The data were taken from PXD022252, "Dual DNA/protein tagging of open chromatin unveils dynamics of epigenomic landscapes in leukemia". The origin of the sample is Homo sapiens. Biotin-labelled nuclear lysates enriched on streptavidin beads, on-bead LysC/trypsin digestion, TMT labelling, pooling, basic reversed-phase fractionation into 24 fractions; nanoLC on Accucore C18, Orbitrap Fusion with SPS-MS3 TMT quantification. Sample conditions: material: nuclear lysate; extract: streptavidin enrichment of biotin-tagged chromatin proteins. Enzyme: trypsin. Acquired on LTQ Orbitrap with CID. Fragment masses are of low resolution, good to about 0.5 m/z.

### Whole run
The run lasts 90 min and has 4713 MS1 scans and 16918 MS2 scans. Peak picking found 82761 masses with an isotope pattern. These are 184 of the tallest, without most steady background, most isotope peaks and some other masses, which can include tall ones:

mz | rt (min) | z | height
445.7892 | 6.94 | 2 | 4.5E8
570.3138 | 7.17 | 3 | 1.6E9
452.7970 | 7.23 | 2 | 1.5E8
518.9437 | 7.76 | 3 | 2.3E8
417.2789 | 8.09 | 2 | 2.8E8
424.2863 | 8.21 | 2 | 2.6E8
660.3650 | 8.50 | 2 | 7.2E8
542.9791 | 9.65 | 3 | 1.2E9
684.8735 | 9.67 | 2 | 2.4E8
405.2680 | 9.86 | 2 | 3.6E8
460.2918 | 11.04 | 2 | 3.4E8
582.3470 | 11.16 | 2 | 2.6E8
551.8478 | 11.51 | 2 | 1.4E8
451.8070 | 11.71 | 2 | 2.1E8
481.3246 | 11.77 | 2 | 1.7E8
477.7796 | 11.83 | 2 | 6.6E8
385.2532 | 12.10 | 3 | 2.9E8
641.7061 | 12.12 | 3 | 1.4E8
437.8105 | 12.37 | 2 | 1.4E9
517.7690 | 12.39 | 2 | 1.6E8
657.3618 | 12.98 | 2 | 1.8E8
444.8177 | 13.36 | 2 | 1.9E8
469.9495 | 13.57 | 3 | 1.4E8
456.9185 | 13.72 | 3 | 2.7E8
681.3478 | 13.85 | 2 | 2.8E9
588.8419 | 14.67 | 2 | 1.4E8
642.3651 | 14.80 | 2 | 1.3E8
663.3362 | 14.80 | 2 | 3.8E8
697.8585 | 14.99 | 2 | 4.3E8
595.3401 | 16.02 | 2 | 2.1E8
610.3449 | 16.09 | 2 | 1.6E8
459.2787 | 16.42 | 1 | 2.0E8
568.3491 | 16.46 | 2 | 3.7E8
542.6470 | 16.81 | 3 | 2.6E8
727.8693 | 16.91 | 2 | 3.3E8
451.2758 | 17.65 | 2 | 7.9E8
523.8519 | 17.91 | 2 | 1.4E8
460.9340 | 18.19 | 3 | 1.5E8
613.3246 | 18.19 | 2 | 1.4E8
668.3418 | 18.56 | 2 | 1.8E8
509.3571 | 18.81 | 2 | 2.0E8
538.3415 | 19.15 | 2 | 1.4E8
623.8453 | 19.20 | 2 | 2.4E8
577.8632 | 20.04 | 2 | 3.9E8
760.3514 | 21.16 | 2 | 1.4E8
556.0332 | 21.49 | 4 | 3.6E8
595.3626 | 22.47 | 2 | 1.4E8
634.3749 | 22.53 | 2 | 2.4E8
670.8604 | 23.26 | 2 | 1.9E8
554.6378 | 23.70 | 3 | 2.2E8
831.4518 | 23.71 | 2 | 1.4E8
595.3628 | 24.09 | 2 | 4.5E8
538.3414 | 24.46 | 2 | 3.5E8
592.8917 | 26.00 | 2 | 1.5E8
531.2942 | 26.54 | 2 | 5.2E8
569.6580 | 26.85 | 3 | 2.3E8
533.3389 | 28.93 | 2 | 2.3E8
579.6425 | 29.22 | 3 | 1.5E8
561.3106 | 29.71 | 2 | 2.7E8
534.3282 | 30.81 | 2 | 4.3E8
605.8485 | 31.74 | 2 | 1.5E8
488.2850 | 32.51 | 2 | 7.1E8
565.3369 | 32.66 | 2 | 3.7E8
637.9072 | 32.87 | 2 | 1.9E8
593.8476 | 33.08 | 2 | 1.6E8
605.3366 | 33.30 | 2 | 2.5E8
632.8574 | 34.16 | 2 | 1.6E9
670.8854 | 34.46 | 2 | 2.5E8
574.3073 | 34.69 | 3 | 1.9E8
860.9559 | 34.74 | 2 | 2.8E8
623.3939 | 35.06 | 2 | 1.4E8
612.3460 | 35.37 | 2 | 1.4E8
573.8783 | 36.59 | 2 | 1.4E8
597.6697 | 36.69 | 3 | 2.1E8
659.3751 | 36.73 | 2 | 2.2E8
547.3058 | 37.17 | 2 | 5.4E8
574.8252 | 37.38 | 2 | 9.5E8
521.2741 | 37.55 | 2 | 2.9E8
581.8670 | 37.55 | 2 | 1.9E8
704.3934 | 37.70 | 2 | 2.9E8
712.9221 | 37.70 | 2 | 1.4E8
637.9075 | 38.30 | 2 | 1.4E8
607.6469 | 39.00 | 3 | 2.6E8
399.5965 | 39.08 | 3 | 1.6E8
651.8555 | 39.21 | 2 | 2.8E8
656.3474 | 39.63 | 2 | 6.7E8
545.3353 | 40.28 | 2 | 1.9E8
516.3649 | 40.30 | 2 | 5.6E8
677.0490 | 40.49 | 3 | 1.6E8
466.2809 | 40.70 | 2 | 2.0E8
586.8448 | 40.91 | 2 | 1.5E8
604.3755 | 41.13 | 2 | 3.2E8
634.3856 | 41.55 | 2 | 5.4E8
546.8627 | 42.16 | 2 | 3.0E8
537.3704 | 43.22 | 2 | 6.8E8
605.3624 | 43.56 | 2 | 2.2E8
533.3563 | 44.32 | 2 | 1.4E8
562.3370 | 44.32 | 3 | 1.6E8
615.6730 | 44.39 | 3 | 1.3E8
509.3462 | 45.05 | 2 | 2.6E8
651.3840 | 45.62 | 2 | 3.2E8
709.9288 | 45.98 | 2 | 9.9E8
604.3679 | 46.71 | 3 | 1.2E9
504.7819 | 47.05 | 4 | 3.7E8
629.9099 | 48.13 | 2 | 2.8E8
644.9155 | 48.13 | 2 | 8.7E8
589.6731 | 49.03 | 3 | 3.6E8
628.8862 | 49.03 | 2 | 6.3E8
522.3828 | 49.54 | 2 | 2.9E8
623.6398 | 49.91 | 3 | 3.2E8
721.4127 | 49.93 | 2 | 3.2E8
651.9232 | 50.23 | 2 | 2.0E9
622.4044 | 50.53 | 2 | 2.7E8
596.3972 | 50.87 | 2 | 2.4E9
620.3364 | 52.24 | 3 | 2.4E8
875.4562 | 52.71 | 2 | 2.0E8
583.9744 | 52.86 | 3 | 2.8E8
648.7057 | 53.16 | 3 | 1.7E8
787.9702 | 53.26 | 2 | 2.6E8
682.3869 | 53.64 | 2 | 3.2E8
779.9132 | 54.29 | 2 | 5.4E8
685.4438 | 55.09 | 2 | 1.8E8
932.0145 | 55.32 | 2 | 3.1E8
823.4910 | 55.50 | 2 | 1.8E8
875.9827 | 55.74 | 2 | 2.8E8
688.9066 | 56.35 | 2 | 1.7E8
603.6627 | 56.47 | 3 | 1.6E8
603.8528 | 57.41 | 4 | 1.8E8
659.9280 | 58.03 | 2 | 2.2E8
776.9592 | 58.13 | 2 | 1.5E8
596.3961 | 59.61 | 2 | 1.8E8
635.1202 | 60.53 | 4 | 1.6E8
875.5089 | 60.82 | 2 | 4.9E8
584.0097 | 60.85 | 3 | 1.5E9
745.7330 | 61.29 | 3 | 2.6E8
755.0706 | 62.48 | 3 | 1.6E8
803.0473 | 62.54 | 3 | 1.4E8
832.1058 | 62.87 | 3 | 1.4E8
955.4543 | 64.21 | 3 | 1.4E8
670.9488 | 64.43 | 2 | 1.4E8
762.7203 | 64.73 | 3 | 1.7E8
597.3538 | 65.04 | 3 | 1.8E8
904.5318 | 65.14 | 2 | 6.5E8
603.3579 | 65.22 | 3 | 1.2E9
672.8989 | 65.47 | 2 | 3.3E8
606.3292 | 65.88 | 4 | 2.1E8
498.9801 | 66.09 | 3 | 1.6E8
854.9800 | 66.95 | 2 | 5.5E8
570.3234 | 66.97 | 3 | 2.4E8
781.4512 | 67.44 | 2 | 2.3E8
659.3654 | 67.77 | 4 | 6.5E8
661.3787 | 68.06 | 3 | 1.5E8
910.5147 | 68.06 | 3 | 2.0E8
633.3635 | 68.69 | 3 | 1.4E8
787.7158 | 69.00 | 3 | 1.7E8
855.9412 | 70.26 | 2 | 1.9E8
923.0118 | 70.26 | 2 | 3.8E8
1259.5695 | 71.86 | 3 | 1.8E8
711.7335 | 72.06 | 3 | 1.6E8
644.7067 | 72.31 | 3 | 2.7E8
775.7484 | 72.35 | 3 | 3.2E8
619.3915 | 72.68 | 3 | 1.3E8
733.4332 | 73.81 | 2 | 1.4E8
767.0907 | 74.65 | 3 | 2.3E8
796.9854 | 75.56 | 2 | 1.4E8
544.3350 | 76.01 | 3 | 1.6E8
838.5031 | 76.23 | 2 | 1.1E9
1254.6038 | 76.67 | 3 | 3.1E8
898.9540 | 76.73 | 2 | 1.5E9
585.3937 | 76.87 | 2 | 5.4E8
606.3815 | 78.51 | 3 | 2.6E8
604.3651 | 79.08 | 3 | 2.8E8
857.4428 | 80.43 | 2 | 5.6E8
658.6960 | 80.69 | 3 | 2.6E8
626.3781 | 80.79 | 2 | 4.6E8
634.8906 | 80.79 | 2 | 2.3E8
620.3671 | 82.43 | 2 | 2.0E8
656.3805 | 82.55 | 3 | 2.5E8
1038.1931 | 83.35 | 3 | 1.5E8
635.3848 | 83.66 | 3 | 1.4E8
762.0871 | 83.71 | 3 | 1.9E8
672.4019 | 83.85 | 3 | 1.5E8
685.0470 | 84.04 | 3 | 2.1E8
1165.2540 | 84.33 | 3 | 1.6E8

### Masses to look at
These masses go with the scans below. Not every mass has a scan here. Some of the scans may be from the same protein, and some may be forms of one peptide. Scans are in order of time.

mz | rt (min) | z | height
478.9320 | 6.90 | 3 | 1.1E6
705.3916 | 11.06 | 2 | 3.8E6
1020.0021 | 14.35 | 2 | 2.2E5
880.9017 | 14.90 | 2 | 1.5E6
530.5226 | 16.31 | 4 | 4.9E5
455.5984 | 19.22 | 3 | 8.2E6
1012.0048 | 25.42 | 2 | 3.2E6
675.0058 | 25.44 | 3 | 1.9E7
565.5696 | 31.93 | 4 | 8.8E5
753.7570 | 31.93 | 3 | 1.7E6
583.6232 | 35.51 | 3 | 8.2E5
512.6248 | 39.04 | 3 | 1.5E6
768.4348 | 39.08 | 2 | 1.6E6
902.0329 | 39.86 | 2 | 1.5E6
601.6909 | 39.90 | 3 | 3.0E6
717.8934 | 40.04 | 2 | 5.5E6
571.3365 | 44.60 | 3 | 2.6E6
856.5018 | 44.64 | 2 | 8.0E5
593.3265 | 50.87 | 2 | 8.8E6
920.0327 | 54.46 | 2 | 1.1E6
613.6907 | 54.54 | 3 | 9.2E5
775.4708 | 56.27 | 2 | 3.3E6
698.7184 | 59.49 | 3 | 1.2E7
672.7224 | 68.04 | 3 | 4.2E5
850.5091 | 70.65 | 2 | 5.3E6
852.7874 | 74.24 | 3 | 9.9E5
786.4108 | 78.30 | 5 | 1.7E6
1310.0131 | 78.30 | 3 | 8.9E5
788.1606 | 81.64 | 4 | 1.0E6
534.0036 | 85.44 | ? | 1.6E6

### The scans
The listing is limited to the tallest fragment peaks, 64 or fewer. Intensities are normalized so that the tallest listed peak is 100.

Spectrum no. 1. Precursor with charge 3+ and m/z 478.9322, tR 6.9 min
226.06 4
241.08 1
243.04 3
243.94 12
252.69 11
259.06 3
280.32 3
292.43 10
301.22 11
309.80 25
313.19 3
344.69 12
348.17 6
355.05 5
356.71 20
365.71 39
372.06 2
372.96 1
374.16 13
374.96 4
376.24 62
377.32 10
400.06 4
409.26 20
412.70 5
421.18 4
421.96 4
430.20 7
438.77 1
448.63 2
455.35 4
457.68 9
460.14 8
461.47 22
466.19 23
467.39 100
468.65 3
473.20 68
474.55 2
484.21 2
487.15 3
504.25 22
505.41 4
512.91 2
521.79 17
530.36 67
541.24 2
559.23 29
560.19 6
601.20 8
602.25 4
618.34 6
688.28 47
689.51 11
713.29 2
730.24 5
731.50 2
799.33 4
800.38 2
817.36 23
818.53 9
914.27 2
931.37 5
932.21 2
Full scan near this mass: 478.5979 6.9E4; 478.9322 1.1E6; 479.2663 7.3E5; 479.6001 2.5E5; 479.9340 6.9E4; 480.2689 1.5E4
Peak labels: {"252.69": "y2++", "309.80": "y3++", "344.69": "b4++", "374.16": "y4++", "376.24": "y1", "377.32": "y1 isotope", "409.26": "b5++", "457.68": "b6-H2O++ or b6-NH3++", "460.14": "b2", "466.19": "b6++", "473.20": "prec-H2O+++", "504.25": "y2", "505.41": "y2 isotope", "530.36": "b7++", "559.23": "b3", "560.19": "b3 isotope", "601.20": "y3-NH3", "602.25": "y3-NH3 isotope", "618.34": "y3", "688.28": "b4", "799.33": "b5-H2O", "800.38": "b5-H2O isotope", "817.36": "b5", "818.53": "b5 isotope", "931.37": "b6", "932.21": "b6 isotope"}
Ranked matches: {"[TMT6plex]-TEVEENQK[TMT6plex]": "almost certain, 99%"}
From: UDP-glucose:glycoprotein glucosyltransferase 1 (UGGT1, Q9NYU2)

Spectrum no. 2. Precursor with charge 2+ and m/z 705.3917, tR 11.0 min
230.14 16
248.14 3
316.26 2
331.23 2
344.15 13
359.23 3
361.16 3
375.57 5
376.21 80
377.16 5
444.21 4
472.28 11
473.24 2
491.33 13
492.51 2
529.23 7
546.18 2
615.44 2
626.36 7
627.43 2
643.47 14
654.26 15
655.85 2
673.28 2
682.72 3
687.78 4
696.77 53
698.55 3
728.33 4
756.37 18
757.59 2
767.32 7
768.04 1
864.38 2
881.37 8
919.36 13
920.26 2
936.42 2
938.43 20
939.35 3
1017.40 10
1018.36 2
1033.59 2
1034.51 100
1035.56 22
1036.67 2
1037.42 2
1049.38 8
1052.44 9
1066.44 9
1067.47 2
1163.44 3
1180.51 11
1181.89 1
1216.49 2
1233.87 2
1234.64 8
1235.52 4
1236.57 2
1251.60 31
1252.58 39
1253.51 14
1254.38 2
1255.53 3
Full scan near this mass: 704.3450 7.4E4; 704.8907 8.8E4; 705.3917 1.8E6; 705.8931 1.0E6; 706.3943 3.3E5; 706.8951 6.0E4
Peak labels: {"344.15": "b1", "359.23": "y1-NH3", "376.21": "y1", "377.16": "y1 isotope", "444.21": "a2", "472.28": "b2", "491.33": "y2", "492.51": "y2 isotope", "529.23": "b3", "626.36": "b4-NH3", "627.43": "b4-NH3 isotope", "643.47": "b4", "654.26": "y3", "696.77": "prec-H2O++", "728.33": "a5", "756.37": "b5", "767.32": "y4", "881.37": "y5", "919.36": "b6", "920.26": "b6 isotope", "938.43": "y6", "939.35": "y6 isotope", "1017.40": "b7-NH3", "1018.36": "b7-NH3 isotope", "1034.51": "b7", "1035.56": "b7 isotope", "1049.38": "y7-NH3", "1066.44": "y7", "1067.47": "y7 isotope"}
Ranked matches: {"[TMT6plex]-NQGNLYDK[TMT6plex]": "almost certain, 99%"}
From: Dolichyl-diphosphooligosaccharide--protein glycosyltransferase subunit STT3B (STT3B, Q8TCJ2)

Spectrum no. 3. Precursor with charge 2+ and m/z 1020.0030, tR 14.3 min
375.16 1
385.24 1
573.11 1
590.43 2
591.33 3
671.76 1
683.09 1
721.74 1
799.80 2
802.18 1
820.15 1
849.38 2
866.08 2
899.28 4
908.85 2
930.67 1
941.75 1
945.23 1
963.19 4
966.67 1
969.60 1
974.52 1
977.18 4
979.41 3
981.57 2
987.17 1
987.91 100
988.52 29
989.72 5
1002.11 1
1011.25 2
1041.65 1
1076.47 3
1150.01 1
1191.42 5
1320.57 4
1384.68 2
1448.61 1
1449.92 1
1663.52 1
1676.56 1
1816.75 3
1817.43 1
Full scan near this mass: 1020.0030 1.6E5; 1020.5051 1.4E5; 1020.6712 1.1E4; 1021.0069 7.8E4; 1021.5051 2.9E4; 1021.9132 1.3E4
Peak labels: {"591.33": "y3", "849.38": "y5", "963.19": "b6", "977.18": "y6", "1076.47": "y7", "1191.42": "y8", "1320.57": "y9"}
Ranked matches: {"[TMT6plex]-M[Oxidation]NVEEDVQEEQSK[TMT6plex]": "highly likely, 90%"}
From: Nucleolar protein 14 (NOP14, P78316)

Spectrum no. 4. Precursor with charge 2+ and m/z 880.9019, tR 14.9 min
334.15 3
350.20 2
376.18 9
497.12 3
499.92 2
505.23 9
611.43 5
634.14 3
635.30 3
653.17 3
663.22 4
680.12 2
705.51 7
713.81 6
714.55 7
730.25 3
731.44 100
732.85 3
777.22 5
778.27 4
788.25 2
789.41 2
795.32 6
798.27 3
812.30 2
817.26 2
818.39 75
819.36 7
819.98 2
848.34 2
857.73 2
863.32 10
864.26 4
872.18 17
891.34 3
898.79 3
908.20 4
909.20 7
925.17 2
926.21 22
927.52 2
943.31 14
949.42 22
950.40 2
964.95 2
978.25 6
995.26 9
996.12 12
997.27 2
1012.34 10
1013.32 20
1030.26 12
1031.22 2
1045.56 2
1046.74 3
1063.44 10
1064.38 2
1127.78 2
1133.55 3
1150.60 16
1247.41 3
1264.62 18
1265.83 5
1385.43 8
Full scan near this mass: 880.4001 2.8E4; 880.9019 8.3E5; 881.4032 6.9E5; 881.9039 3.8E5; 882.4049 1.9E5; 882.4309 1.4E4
Peak labels: {"334.15": "b3", "376.18": "y1", "497.12": "b4", "505.23": "y2", "680.12": "b6-H2O", "731.44": "y4", "795.32": "b7-NH3", "812.30": "b7", "818.39": "y5", "819.36": "y5 isotope", "926.21": "b8-NH3", "943.31": "b8", "949.42": "y6", "950.40": "y6 isotope", "1012.34": "b9-H2O", "1013.32": "b9-NH3", "1030.26": "b9", "1031.22": "b9 isotope", "1045.56": "y7-H2O", "1063.44": "y7", "1064.38": "y7 isotope", "1133.55": "y8-NH3", "1150.60": "y8", "1264.62": "y9", "1385.43": "b12"}
Ranked matches: {"FGEYNSNMSPEEK[TMT6plex]": "almost certain, 99%"}
From: Nucleolar protein 14 (NOP14, P78316)

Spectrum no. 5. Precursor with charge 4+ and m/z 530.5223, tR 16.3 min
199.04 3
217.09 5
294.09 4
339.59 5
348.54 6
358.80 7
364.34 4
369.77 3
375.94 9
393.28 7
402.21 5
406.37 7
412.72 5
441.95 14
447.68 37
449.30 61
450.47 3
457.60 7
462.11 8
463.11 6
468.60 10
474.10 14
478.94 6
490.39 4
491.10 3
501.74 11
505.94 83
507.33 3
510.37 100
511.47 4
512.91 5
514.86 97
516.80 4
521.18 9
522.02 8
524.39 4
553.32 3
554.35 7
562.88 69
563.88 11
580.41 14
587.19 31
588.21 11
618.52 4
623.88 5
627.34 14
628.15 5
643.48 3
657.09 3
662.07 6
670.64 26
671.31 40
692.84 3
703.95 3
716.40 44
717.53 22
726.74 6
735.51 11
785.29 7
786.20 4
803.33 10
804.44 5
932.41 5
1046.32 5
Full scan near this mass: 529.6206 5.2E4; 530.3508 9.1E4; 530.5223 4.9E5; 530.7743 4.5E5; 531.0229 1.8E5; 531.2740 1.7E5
Peak labels: none
Ranked matches: no confident match

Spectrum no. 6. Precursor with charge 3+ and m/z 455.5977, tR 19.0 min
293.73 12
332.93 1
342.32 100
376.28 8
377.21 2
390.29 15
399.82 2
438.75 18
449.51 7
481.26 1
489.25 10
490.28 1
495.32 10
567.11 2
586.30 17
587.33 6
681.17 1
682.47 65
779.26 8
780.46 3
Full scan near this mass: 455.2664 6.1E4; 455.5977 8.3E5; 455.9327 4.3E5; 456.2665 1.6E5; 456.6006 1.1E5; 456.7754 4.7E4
Peak labels: {"293.73": "y3++", "342.32": "y4++", "376.28": "y1", "377.21": "y1 isotope", "390.29": "b5++", "399.82": "y5++", "438.75": "b6++", "449.51": "prec-H2O+++", "489.25": "y2", "490.28": "y2 isotope", "495.32": "b7++", "586.30": "y3", "587.33": "y3 isotope", "682.47": "b4", "779.26": "b5"}
Ranked matches: {"[TMT6plex]-SYSDPPLK[TMT6plex]": "almost certain, 99%"}
From: Heterogeneous nuclear ribonucleoprotein F (HNRNPF, P52597)

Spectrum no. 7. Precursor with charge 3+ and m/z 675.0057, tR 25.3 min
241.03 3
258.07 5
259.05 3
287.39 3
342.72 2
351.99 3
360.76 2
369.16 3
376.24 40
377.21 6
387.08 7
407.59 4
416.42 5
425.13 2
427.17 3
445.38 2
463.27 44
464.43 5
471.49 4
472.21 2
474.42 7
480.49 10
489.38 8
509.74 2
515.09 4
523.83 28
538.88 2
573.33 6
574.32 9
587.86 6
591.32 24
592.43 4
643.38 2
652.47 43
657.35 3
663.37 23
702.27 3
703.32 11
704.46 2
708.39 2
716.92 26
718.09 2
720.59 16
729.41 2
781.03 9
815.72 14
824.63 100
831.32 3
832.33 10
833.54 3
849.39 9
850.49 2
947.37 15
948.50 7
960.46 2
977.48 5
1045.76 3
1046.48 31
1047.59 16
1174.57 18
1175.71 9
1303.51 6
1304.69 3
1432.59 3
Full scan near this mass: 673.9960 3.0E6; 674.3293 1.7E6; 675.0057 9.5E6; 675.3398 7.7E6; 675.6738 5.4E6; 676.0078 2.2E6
Against scan 3, this peptide measures about 16.00 Da lighter. Recurring here: that scan's y3, y5 and y6. Moved by the same mass: scan 3's b6 to 947.37.
Peak labels: {"360.76": "y4++", "376.24": "y1", "377.21": "y1 isotope", "463.27": "y2", "464.43": "y2 isotope", "474.42": "b6++", "480.49": "y6-H2O++", "489.38": "y6++", "523.83": "b7++", "573.33": "y3-H2O", "574.32": "b3", "591.32": "y3", "592.43": "y3 isotope", "652.47": "b9++", "702.27": "y4-H2O", "703.32": "b4", "704.46": "b4 isotope", "716.92": "b10++", "781.03": "b11++", "824.63": "b12++", "832.33": "b5", "849.39": "y5", "850.49": "y5 isotope", "947.37": "b6", "948.50": "b6 isotope", "960.46": "y6-NH3", "977.48": "y6", "1046.48": "b7", "1047.59": "b7 isotope", "1174.57": "b8", "1175.71": "b8 isotope", "1303.51": "b9", "1304.69": "b9 isotope", "1432.59": "b10"}
Ranked matches: {"[TMT6plex]-MNVEEDVQEEQSK[TMT6plex]": "almost certain, 99%"}
From: Nucleolar protein 14 (NOP14, P78316)

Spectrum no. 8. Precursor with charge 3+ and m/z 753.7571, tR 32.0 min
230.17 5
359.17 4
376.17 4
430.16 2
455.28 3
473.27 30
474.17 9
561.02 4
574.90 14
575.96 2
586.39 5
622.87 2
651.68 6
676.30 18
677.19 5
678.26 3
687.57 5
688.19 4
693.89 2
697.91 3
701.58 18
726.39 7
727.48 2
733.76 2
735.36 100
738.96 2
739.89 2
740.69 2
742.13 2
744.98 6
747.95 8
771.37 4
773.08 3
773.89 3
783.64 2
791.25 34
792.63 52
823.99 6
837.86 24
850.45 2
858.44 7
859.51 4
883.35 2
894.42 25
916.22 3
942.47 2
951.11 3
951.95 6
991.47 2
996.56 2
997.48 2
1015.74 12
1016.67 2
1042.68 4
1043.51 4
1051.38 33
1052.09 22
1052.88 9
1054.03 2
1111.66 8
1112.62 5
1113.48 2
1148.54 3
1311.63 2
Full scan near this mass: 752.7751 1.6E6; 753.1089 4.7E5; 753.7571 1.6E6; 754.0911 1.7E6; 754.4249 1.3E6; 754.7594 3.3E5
Peak labels: {"376.17": "y1", "430.16": "b2", "455.28": "y2-H2O", "473.27": "y2", "474.17": "y2 isotope", "574.90": "b6++", "586.39": "y3", "676.30": "b4", "677.19": "b4 isotope", "701.58": "b9++", "735.36": "y10++", "744.98": "b10++", "747.95": "prec-H2O+++", "771.37": "y5", "791.25": "b5", "792.63": "y11++", "837.86": "b12++", "850.45": "y12++", "858.44": "y6", "859.51": "y6 isotope", "894.42": "b13++", "951.11": "y14++", "1111.66": "y9", "1112.62": "y9 isotope", "1148.54": "b6"}
Ranked matches: {"[TMT6plex]-EAMDDK[TMT6plex]PGVSGQLPK[TMT6plex]": "almost certain, 99%"}
From: Zinc finger and BTB domain-containing protein 21 (ZBTB21, Q9ULJ3)

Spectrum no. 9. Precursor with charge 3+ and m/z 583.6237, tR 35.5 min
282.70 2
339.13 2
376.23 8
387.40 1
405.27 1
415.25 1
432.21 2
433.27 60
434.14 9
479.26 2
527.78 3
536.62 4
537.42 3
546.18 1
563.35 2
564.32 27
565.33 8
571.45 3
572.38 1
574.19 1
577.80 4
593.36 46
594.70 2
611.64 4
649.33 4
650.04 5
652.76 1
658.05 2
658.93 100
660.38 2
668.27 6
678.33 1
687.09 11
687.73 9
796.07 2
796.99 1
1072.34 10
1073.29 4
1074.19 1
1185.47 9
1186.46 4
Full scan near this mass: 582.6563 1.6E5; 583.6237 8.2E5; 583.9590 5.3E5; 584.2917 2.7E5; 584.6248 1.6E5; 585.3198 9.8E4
Peak labels: {"282.70": "y3++", "376.23": "y1", "433.27": "y2", "434.14": "y2 isotope", "527.78": "b8-H2O++", "536.62": "b8++", "564.32": "y3", "565.33": "y3 isotope", "577.80": "prec-H2O+++", "593.36": "b9++", "658.93": "b10++", "668.27": "b4", "687.09": "b11++", "1072.34": "b8", "1073.29": "b8 isotope", "1185.47": "b9", "1186.46": "b9 isotope"}
Ranked matches: {"[TMT6plex]-SGYMSDSDLMGK[TMT6plex]": "almost certain, 99%"}
From: Neuron navigator 1 (NAV1, Q8NEY1)

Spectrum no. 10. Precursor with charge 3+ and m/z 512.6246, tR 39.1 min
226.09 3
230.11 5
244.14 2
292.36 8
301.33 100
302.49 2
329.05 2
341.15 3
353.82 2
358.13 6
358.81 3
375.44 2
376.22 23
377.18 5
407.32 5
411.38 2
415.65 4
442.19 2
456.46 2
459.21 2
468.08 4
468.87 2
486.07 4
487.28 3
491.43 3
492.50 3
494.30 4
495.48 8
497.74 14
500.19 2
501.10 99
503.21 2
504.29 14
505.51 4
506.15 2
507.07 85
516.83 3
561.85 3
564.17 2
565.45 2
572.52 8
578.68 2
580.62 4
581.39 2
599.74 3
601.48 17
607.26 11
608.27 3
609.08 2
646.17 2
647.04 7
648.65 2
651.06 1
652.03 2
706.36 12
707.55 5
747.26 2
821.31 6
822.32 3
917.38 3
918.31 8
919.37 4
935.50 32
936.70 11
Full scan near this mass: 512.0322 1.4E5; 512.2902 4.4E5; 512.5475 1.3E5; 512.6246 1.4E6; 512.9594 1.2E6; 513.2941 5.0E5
Peak labels: {"301.33": "y3++", "353.82": "b4++", "376.22": "y1", "415.65": "y5++", "504.29": "y2", "516.83": "b7++", "601.48": "y3", "607.26": "b3", "608.27": "b3 isotope", "706.36": "b4", "707.55": "b4 isotope", "821.31": "b5", "822.32": "b5 isotope", "917.38": "b6-H2O", "935.50": "b6", "936.70": "b6 isotope"}
Ranked matches: {"[TMT6plex]-FMVVDNPQK[TMT6plex]": "almost certain, 99%"}
From: Ras association domain-containing protein 5 (RASSF5, Q8WWW0)

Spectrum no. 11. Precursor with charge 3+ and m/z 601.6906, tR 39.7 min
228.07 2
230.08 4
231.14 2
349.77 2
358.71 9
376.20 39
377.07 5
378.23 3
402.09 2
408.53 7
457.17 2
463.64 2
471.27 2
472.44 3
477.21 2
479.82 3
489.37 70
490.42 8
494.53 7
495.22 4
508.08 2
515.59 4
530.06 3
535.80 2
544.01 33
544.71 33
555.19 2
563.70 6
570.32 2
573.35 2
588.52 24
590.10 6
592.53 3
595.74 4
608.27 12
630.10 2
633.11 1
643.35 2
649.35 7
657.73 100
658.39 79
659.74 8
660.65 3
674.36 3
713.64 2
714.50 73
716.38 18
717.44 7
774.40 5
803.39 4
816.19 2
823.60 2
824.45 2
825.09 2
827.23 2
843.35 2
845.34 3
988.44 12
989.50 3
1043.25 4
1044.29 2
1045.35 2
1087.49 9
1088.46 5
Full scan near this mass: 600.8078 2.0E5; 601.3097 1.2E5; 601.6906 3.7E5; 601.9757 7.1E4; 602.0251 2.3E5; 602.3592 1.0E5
Peak labels: {"358.71": "y4++", "376.20": "y1", "377.07": "y1 isotope", "471.27": "y2-H2O", "489.37": "y2", "490.42": "y2 isotope", "544.01": "b8++", "573.35": "b3", "588.52": "y3", "608.27": "b9++", "657.73": "b10++", "674.36": "b4", "714.50": "b11++", "716.38": "y4", "717.44": "y4 isotope", "803.39": "b5", "988.44": "b7", "989.50": "b7 isotope", "1087.49": "b8", "1088.46": "b8 isotope"}
Ranked matches: {"[TMT6plex]-EITTEGQVQVLK[TMT6plex]": "almost certain, 99%"}
From: Importin-11 (IPO11, Q9UI26)

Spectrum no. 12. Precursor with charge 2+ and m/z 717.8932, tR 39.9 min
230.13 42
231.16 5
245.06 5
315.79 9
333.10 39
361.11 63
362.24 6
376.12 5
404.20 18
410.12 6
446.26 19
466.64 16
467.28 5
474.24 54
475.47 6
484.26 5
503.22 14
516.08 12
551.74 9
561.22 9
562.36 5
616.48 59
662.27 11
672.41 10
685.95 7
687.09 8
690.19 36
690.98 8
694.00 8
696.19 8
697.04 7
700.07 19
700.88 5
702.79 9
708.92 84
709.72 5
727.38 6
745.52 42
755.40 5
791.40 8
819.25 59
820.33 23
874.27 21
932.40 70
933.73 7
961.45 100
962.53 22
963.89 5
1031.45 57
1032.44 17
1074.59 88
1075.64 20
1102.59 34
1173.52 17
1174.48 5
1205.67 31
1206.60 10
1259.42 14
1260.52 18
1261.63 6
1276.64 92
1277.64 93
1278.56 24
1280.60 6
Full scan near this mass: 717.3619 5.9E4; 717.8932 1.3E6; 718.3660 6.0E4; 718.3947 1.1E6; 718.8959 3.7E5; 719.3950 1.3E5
Peak labels: {"245.06": "y2-NH3", "333.10": "y3 or a1", "361.11": "b1", "362.24": "b1 isotope", "404.20": "y4", "446.26": "a2", "474.24": "b2", "503.22": "y5", "561.22": "b3", "616.48": "y6", "662.27": "a4", "672.41": "b4-H2O", "690.19": "b4", "708.92": "prec-H2O++", "727.38": "y7-H2O", "745.52": "y7", "791.40": "a5", "819.25": "b5", "820.33": "b5 isotope", "874.27": "y8", "932.40": "b6", "961.45": "y9", "962.53": "y9 isotope", "1031.45": "b7", "1032.44": "b7 isotope", "1074.59": "y10", "1075.64": "y10 isotope", "1102.59": "b8", "1173.52": "b9", "1174.48": "b9 isotope", "1260.52": "b10", "1261.63": "b10 isotope"}
Ranked matches: {"[TMT6plex]-MISEELVAASR": "almost certain, 99%"}
From: Leucine-rich repeat and WD repeat-containing protein 1 (LRWD1, Q9UFC0)

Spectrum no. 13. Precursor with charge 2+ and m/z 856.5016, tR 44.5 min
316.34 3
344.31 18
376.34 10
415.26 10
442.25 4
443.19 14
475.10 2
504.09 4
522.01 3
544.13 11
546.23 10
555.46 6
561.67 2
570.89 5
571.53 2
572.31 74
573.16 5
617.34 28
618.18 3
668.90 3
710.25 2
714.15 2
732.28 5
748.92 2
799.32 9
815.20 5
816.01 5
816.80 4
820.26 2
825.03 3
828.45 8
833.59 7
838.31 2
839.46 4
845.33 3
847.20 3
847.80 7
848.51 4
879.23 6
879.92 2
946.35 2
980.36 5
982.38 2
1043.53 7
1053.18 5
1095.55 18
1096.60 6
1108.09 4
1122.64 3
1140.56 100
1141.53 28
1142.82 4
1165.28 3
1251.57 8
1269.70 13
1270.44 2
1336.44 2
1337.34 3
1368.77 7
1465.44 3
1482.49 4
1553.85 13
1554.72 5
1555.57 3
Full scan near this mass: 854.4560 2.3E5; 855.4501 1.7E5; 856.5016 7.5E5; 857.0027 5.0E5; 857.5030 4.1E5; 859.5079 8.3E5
Peak labels: {"316.34": "a1", "344.31": "b1", "376.34": "y1", "415.26": "a2", "443.19": "b2", "544.13": "a3", "570.89": "y8++", "572.31": "b3", "573.16": "b3 isotope", "617.34": "y3", "618.18": "y3 isotope", "732.28": "y4", "833.59": "y5", "980.36": "b7", "1043.53": "y7", "1095.55": "b8", "1096.60": "b8 isotope", "1122.64": "y8-H2O", "1140.56": "y8", "1141.53": "y8 isotope", "1251.57": "y9-H2O", "1269.70": "y9", "1368.77": "y10"}
Ranked matches: {"[TMT6plex]-NVEPPLTDLQK[TMT6plex]": "almost certain, 99%"}
From: Cell division cycle 5-like protein (CDC5L, Q99459)

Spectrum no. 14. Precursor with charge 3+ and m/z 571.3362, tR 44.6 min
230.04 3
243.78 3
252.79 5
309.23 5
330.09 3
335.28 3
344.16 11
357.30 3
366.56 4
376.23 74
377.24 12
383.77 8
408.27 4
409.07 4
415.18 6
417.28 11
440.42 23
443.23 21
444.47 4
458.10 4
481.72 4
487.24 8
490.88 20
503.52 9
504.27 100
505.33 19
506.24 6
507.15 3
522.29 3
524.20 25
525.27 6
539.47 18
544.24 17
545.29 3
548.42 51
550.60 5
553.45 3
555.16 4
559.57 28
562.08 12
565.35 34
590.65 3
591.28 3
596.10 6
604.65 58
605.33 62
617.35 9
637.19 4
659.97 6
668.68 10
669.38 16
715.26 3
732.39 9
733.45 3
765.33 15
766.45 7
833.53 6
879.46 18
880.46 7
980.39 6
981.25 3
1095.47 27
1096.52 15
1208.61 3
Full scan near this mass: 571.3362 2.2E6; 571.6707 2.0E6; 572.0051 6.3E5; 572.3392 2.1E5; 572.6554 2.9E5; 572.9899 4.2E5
Same neutral mass as scan 13, at another charge and at about the same time. The peaks in common include that scan's b1, b2, b7, b8, y1, y3, y4 and y5.
Peak labels: {"252.79": "y2++", "309.23": "y3++", "344.16": "b1", "376.23": "y1", "377.24": "y1 isotope", "383.77": "b5++", "415.18": "a2", "417.28": "y5++", "440.42": "b6++", "443.23": "b2", "481.72": "b7-H2O++", "487.24": "y2-NH3", "490.88": "b7++", "504.27": "y2", "505.33": "y2 isotope", "522.29": "y7++", "539.47": "b8-H2O++", "544.24": "a3", "548.42": "b8++", "555.16": "b3-NH3", "565.35": "prec-H2O+++", "605.33": "b9++", "617.35": "y3", "668.68": "b10++", "669.38": "b4", "732.39": "y4", "733.45": "y4 isotope", "833.53": "y5", "879.46": "b6", "880.46": "b6 isotope", "980.39": "b7", "981.25": "b7 isotope", "1095.47": "b8", "1096.52": "b8 isotope", "1208.61": "b9"}
Ranked matches: {"[TMT6plex]-NVEPPLTDLQK[TMT6plex]": "almost certain, 99%"}
From: Cell division cycle 5-like protein (CDC5L, Q99459)

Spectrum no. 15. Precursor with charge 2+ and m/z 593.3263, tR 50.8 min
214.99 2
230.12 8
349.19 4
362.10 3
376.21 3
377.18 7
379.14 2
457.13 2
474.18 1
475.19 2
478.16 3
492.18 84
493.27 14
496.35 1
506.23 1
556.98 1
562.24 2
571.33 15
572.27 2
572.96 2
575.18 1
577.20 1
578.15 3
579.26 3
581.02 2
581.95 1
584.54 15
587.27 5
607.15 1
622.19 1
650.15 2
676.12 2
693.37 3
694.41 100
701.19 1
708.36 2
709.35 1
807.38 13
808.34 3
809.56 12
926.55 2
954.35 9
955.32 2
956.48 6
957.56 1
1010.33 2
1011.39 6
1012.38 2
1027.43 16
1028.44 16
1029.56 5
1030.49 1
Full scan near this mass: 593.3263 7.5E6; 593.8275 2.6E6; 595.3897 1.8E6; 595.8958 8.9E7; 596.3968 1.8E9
Peak labels: {"214.99": "y2-NH3", "349.19": "a1", "362.10": "y3-NH3", "377.18": "b1", "475.19": "y4-NH3", "478.16": "b2", "492.18": "y4", "493.27": "y4 isotope", "579.26": "b3", "584.54": "prec-H2O++", "694.41": "b4", "708.36": "y6", "807.38": "b5", "808.34": "b5 isotope", "809.56": "y7", "954.35": "b6", "955.32": "b6 isotope", "1011.39": "b7", "1012.38": "b7 isotope"}
Ranked matches: {"[TMT6plex]-FTTDLFGR": "almost certain, 99%"}
From: Heterogeneous nuclear ribonucleoprotein F (HNRNPF, P52597)

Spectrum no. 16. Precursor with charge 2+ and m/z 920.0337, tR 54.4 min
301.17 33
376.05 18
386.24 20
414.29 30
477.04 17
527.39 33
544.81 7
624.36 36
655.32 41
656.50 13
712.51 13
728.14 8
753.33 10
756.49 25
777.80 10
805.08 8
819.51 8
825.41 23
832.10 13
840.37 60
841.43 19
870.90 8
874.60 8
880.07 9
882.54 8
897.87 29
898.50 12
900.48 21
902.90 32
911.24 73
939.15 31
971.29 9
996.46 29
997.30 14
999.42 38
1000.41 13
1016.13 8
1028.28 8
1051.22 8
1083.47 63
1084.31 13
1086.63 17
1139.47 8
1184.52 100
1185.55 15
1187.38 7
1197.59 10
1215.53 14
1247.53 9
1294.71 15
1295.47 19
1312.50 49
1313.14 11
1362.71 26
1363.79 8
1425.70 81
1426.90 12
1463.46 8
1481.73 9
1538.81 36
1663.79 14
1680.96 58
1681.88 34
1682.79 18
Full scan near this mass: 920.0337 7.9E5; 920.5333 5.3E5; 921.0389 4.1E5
Peak labels: {"301.17": "b1", "386.24": "a2", "414.29": "b2", "527.39": "b3", "624.36": "y3", "655.32": "b4", "656.50": "b4 isotope", "753.33": "y4", "756.49": "b5", "825.41": "b6-H2O", "840.37": "y5", "841.43": "y5 isotope", "882.54": "b7-H2O", "900.48": "b7", "911.24": "prec-H2O++", "996.46": "y7", "997.30": "y7 isotope", "999.42": "b8", "1000.41": "b8 isotope", "1083.47": "y8", "1084.31": "y8 isotope", "1086.63": "b9", "1184.52": "y9", "1185.55": "y9 isotope", "1197.59": "b10-H2O", "1215.53": "b10", "1312.50": "y10", "1362.71": "b11", "1363.79": "b11 isotope", "1425.70": "y11", "1538.81": "y12"}
Ranked matches: {"[TMT6plex]-AILQTSGVSEFTK[TMT6plex]": "almost certain, 99%"}
From: Cell division cycle 5-like protein (CDC5L, Q99459)

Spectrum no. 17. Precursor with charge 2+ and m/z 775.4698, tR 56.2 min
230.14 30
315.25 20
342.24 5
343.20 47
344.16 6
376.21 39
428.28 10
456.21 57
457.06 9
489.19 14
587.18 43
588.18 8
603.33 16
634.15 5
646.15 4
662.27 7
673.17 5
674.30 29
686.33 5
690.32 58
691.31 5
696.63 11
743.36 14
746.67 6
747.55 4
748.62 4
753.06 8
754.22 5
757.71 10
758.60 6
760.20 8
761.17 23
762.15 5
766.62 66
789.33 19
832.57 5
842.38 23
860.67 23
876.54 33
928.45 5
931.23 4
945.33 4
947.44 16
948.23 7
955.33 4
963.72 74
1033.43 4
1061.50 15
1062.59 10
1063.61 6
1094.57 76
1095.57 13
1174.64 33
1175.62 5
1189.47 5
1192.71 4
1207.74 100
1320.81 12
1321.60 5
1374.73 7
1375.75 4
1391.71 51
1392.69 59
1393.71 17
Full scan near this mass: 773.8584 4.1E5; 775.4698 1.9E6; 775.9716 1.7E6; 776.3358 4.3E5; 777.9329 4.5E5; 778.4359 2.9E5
Peak labels: {"315.25": "a1", "343.20": "b1", "376.21": "y1", "428.28": "a2", "456.21": "b2", "457.06": "b2 isotope", "489.19": "y2", "587.18": "b3", "588.18": "b3 isotope", "603.33": "y3", "674.30": "b4", "690.32": "y4", "691.31": "y4 isotope", "743.36": "b5-H2O", "761.17": "b5", "762.15": "b5 isotope", "766.62": "prec-H2O++", "789.33": "y5", "832.57": "a6", "842.38": "b6-H2O", "860.67": "b6", "876.54": "y6", "947.44": "b7", "963.72": "y7", "1033.43": "a8", "1061.50": "b8", "1062.59": "b8 isotope", "1094.57": "y8", "1095.57": "y8 isotope", "1174.64": "b9", "1175.62": "b9 isotope", "1189.47": "y9-H2O", "1207.74": "y9"}
Ranked matches: {"[TMT6plex]-IIMSSVSNLK[TMT6plex]": "almost certain, 99%"}
From: Centrosomal protein CEP57L1 (CEP57L1, Q8IYX8)

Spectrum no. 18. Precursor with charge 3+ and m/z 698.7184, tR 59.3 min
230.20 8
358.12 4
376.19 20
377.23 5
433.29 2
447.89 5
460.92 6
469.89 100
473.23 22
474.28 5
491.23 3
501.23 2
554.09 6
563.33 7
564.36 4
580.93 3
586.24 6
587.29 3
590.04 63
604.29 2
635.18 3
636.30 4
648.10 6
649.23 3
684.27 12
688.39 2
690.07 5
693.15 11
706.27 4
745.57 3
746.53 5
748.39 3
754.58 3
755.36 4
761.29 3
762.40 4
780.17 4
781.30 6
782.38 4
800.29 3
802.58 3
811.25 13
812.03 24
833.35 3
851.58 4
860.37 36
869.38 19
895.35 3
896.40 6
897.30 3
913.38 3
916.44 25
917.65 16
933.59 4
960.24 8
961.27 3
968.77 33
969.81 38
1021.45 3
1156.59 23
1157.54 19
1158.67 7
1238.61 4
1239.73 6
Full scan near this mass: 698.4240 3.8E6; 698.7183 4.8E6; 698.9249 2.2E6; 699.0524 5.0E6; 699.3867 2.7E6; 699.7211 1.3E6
Peak labels: {"358.12": "b1", "376.19": "y1", "377.23": "y1 isotope", "473.23": "b2", "491.23": "y2", "590.04": "b8++", "604.29": "y3", "800.29": "b5", "811.25": "y12++", "860.37": "b13++", "869.38": "y13++", "913.38": "b6", "916.44": "y6"}
Ranked matches: {"[TMT6plex]-QDIITLQDPTNLDK[TMT6plex] and a sodium ion in place of a proton (+21.982 Da), position not fixed by the fragments": "highly likely, 90%"}
From: RING-type E3 ubiquitin-protein ligase PPIL2 (PPIL2, Q13356)

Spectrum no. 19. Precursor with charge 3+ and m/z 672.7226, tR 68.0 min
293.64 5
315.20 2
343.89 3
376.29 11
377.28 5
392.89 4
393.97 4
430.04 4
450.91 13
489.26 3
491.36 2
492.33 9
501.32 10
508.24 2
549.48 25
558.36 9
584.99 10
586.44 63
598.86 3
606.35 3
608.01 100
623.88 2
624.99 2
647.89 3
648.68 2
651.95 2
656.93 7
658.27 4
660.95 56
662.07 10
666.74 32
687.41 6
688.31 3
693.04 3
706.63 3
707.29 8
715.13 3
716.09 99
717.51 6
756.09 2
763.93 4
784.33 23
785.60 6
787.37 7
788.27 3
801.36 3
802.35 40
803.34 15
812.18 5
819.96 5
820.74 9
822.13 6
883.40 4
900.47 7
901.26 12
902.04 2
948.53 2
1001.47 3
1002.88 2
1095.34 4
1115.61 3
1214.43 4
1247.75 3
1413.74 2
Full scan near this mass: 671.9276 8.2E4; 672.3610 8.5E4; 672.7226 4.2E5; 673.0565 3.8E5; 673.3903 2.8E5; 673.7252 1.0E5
Peak labels: {"376.29": "y1", "450.91": "b6++", "489.26": "y2", "492.33": "b7-H2O++", "501.32": "b7++", "549.48": "b8-H2O++", "558.36": "b8++", "586.44": "y3", "598.86": "b9-H2O++", "608.01": "b9++", "666.74": "prec-H2O+++", "687.41": "y4", "688.31": "y4 isotope", "784.33": "y5-H2O", "787.37": "b5", "788.27": "b5 isotope", "802.35": "y5", "803.34": "y5 isotope", "820.74": "b13++ or y13-H2O++", "900.47": "b6", "901.26": "y6", "1001.47": "b7", "1115.61": "b8", "1214.43": "b9"}
Ranked matches: {"[TMT6plex]-QNLMALTNVDTPLK[TMT6plex]": "almost certain, 99%"}
From: Cell division cycle 5-like protein (CDC5L, Q99459)

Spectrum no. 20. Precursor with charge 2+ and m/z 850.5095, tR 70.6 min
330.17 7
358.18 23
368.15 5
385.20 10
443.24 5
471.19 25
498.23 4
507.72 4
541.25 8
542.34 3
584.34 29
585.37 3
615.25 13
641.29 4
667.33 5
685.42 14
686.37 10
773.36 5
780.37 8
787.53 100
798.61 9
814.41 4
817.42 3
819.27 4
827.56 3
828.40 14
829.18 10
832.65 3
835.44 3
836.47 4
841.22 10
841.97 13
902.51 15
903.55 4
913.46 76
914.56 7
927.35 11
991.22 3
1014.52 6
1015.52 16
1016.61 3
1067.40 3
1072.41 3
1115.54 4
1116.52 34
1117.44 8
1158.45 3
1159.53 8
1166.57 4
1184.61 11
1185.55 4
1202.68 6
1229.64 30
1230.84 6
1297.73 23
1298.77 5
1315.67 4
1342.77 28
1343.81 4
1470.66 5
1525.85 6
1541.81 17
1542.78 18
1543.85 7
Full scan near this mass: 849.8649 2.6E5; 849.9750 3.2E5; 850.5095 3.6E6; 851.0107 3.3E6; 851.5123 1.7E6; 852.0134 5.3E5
Peak labels: {"330.17": "a1", "358.18": "b1", "368.15": "y3-NH3", "385.20": "y3", "443.24": "a2", "471.19": "b2", "498.23": "y4", "584.34": "b3", "585.37": "y5", "615.25": "y11++", "667.33": "b4-H2O", "685.42": "b4", "686.37": "y6", "780.37": "b5-H2O", "787.53": "y7", "798.61": "b5", "841.22": "prec-H2O++", "902.51": "y8", "903.55": "y8 isotope", "913.46": "b6", "914.56": "b6 isotope", "1014.52": "b7", "1015.52": "y9", "1016.61": "y9 isotope", "1115.54": "b8", "1116.52": "y10", "1117.44": "y10 isotope", "1184.61": "b9-H2O", "1202.68": "b9", "1229.64": "y11", "1297.73": "b10-H2O", "1315.67": "b10", "1342.77": "y12", "1343.81": "y12 isotope", "1525.85": "b12"}
Ranked matches: {"[TMT6plex]-QLLTLDTTSIPLR": "almost certain, 99%"}
From: Leucine-rich repeat and WD repeat-containing protein 1 (LRWD1, Q9UFC0)

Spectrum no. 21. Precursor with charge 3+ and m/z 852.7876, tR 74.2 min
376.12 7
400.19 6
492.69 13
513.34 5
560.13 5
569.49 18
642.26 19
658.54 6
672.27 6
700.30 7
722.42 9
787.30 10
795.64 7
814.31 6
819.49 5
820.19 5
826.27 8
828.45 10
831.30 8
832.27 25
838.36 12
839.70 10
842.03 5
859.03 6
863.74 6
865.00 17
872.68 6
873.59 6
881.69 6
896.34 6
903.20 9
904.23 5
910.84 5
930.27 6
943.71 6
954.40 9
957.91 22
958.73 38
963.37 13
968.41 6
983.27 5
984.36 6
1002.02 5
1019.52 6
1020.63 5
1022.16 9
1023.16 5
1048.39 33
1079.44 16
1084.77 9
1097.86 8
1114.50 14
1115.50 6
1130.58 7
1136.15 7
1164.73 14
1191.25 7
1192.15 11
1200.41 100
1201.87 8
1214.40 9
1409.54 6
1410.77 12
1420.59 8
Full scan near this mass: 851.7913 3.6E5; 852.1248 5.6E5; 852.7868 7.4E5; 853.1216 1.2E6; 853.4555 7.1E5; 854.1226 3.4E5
Peak labels: {"400.19": "b2", "492.69": "b7++ or y9++", "513.34": "b3", "642.26": "b4", "672.27": "b10++", "787.30": "b12++ or y14++", "828.45": "b6", "865.00": "y15++", "881.69": "b14++", "896.34": "y8", "954.40": "b15-H2O++ or b15-NH3++", "957.91": "y17++", "963.37": "b15++", "984.36": "b7", "1019.52": "b16++", "1048.39": "b17++", "1079.44": "y19++", "1097.86": "b18++", "1114.50": "y10", "1115.50": "y10 isotope", "1130.58": "b8-NH3", "1409.54": "y13"}
Ranked matches: {"[TMT6plex]-GIIEGERYPVVMSTYLGVMGR": "almost certain, 99%"}
From: Importin-11 (IPO11, Q9UI26)

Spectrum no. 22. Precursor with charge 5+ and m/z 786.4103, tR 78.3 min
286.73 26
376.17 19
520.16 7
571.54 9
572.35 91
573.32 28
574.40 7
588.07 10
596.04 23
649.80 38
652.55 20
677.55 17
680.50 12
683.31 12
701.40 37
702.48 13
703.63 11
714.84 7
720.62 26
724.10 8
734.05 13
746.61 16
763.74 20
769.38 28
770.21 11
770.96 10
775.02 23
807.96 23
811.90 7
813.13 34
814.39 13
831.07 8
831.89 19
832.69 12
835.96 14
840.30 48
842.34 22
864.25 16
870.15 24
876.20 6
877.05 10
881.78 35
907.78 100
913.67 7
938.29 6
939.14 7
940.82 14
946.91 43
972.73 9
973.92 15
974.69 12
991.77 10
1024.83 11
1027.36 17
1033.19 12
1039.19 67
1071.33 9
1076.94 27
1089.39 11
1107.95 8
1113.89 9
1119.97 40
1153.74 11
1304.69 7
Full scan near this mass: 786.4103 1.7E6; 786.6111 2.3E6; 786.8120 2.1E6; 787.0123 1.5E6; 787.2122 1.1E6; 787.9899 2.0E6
Peak labels: {"286.73": "y3++", "376.17": "y1", "572.35": "y3", "573.32": "y3 isotope", "596.04": "y8++", "652.55": "y9++", "680.50": "b9++", "683.31": "y4-H2O", "701.40": "y4", "702.48": "y4 isotope", "724.10": "b10++", "746.61": "y11++", "811.90": "y12++", "814.39": "y5", "831.89": "b12++", "881.78": "b13++", "938.29": "b14++", "973.92": "b15++", "991.77": "y15++", "1024.83": "b16++", "1027.36": "y16++", "1089.39": "b17++", "1153.74": "b18++"}
Ranked matches: {"[TMT6plex]-K[TMT6plex]PTTDEGTASSEVNATEEMSTLVNYIEPVK[TMT6plex]": "almost certain, 99%"}
From: 1-phosphatidylinositol 4,5-bisphosphate phosphodiesterase beta-3 (PLCB3, Q01970)

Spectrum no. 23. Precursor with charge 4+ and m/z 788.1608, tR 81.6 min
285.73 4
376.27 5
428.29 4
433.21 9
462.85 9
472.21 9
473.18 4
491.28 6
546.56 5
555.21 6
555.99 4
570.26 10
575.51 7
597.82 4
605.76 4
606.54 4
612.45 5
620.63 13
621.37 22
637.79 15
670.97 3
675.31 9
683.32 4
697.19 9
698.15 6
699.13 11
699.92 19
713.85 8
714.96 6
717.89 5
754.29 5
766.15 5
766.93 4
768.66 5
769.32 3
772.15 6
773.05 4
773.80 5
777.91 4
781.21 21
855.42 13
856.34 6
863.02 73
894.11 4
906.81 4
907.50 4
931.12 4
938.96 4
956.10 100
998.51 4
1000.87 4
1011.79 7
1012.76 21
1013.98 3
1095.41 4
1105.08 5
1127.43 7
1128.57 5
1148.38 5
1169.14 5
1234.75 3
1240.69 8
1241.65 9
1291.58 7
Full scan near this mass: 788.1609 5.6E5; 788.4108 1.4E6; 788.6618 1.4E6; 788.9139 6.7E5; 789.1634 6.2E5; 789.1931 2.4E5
Peak labels: {"376.27": "y1", "433.21": "y2", "472.21": "b2", "570.26": "y3", "675.31": "y14+++", "683.32": "y4", "697.19": "b4", "713.85": "b11++", "754.29": "b5", "781.21": "y11++", "855.42": "b6", "856.34": "b6 isotope", "1127.43": "b9", "1128.57": "b9 isotope", "1240.69": "b10"}
Ranked matches: {"[TMT6plex]-ELPQGTSGQLWYYGEHLFMLHGK[TMT6plex]": "almost certain, 99%"}
From: Nucleolar protein 11 (NOL11, Q9H8H0)

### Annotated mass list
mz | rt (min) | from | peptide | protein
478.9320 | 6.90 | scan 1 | [TMT6plex]-TEVEENQK[TMT6plex] | UGGT1
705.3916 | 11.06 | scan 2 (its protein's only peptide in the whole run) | [TMT6plex]-NQGNLYDK[TMT6plex] | STT3B (rests on one peptide)
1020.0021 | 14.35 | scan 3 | [TMT6plex]-M[Oxidation]NVEEDVQEEQSK[TMT6plex] | NOP14
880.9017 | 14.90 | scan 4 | FGEYNSNMSPEEK[TMT6plex] | NOP14
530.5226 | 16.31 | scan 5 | not assigned | -
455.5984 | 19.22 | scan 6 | [TMT6plex]-SYSDPPLK[TMT6plex] | HNRNPF
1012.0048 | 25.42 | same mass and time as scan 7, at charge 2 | [TMT6plex]-MNVEEDVQEEQSK[TMT6plex] | NOP14
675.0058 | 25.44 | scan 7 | [TMT6plex]-MNVEEDVQEEQSK[TMT6plex] | NOP14
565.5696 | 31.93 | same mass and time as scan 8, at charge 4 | [TMT6plex]-EAMDDK[TMT6plex]PGVSGQLPK[TMT6plex] | ZBTB21
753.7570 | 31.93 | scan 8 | [TMT6plex]-EAMDDK[TMT6plex]PGVSGQLPK[TMT6plex] | ZBTB21
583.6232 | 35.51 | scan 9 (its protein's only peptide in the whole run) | [TMT6plex]-SGYMSDSDLMGK[TMT6plex] | NAV1 (rests on one peptide)
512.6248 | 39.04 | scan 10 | [TMT6plex]-FMVVDNPQK[TMT6plex] | RASSF5
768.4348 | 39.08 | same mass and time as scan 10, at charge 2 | [TMT6plex]-FMVVDNPQK[TMT6plex] | RASSF5
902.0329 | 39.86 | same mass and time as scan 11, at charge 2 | [TMT6plex]-EITTEGQVQVLK[TMT6plex] | IPO11
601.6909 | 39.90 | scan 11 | [TMT6plex]-EITTEGQVQVLK[TMT6plex] | IPO11
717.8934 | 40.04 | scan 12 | [TMT6plex]-MISEELVAASR | LRWD1
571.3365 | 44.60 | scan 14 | [TMT6plex]-NVEPPLTDLQK[TMT6plex] | CDC5L
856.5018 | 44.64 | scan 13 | [TMT6plex]-NVEPPLTDLQK[TMT6plex] | CDC5L
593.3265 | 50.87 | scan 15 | [TMT6plex]-FTTDLFGR | HNRNPF
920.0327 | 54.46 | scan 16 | [TMT6plex]-AILQTSGVSEFTK[TMT6plex] | CDC5L
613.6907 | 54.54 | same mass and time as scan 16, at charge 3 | [TMT6plex]-AILQTSGVSEFTK[TMT6plex] | CDC5L
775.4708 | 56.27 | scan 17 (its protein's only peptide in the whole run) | [TMT6plex]-IIMSSVSNLK[TMT6plex] | CEP57L1 (rests on one peptide)
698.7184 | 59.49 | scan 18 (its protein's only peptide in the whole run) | [TMT6plex]-QDIITLQDPTNLDK[TMT6plex], carrying a sodium ion in place of a proton (+21.982 Da) at an undetermined site | PPIL2 (rests on one peptide)
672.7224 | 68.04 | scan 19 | [TMT6plex]-QNLMALTNVDTPLK[TMT6plex] | CDC5L
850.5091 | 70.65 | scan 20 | [TMT6plex]-QLLTLDTTSIPLR | LRWD1
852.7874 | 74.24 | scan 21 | [TMT6plex]-GIIEGERYPVVMSTYLGVMGR | IPO11
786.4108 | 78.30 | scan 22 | [TMT6plex]-K[TMT6plex]PTTDEGTASSEVNATEEMSTLVNYIEPVK[TMT6plex] | PLCB3
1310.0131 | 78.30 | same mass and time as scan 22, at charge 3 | [TMT6plex]-K[TMT6plex]PTTDEGTASSEVNATEEMSTLVNYIEPVK[TMT6plex] | PLCB3
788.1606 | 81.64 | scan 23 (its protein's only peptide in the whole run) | [TMT6plex]-ELPQGTSGQLWYYGEHLFMLHGK[TMT6plex] | NOL11 (rests on one peptide)
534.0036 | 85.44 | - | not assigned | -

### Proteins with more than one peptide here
- Scans 3, 4 and 7: 2 peptides of Nucleolar protein 14 (NOP14, P78316). These scans cover residues 88-100 and 338-350 of its 857 residues.
- Scans 6 and 15: 2 peptides of Heterogeneous nuclear ribonucleoprotein F (HNRNPF, P52597). These scans cover residues 193-200 and 255-262 of its 415 residues.
- Scans 11 and 21: 2 peptides of Importin-11 (IPO11, Q9UI26). These scans cover residues 739-750 and 777-797 of its 975 residues.
- Scans 12 and 20: 2 peptides of Leucine-rich repeat and WD repeat-containing protein 1 (LRWD1, Q9UFC0). These scans cover residues 194-204 and 435-447 of its 647 residues.
- Scans 13, 14, 16 and 19: 3 peptides of Cell division cycle 5-like protein (CDC5L, Q99459). These scans cover residues 278-290, 367-380 and 560-570 of its 802 residues.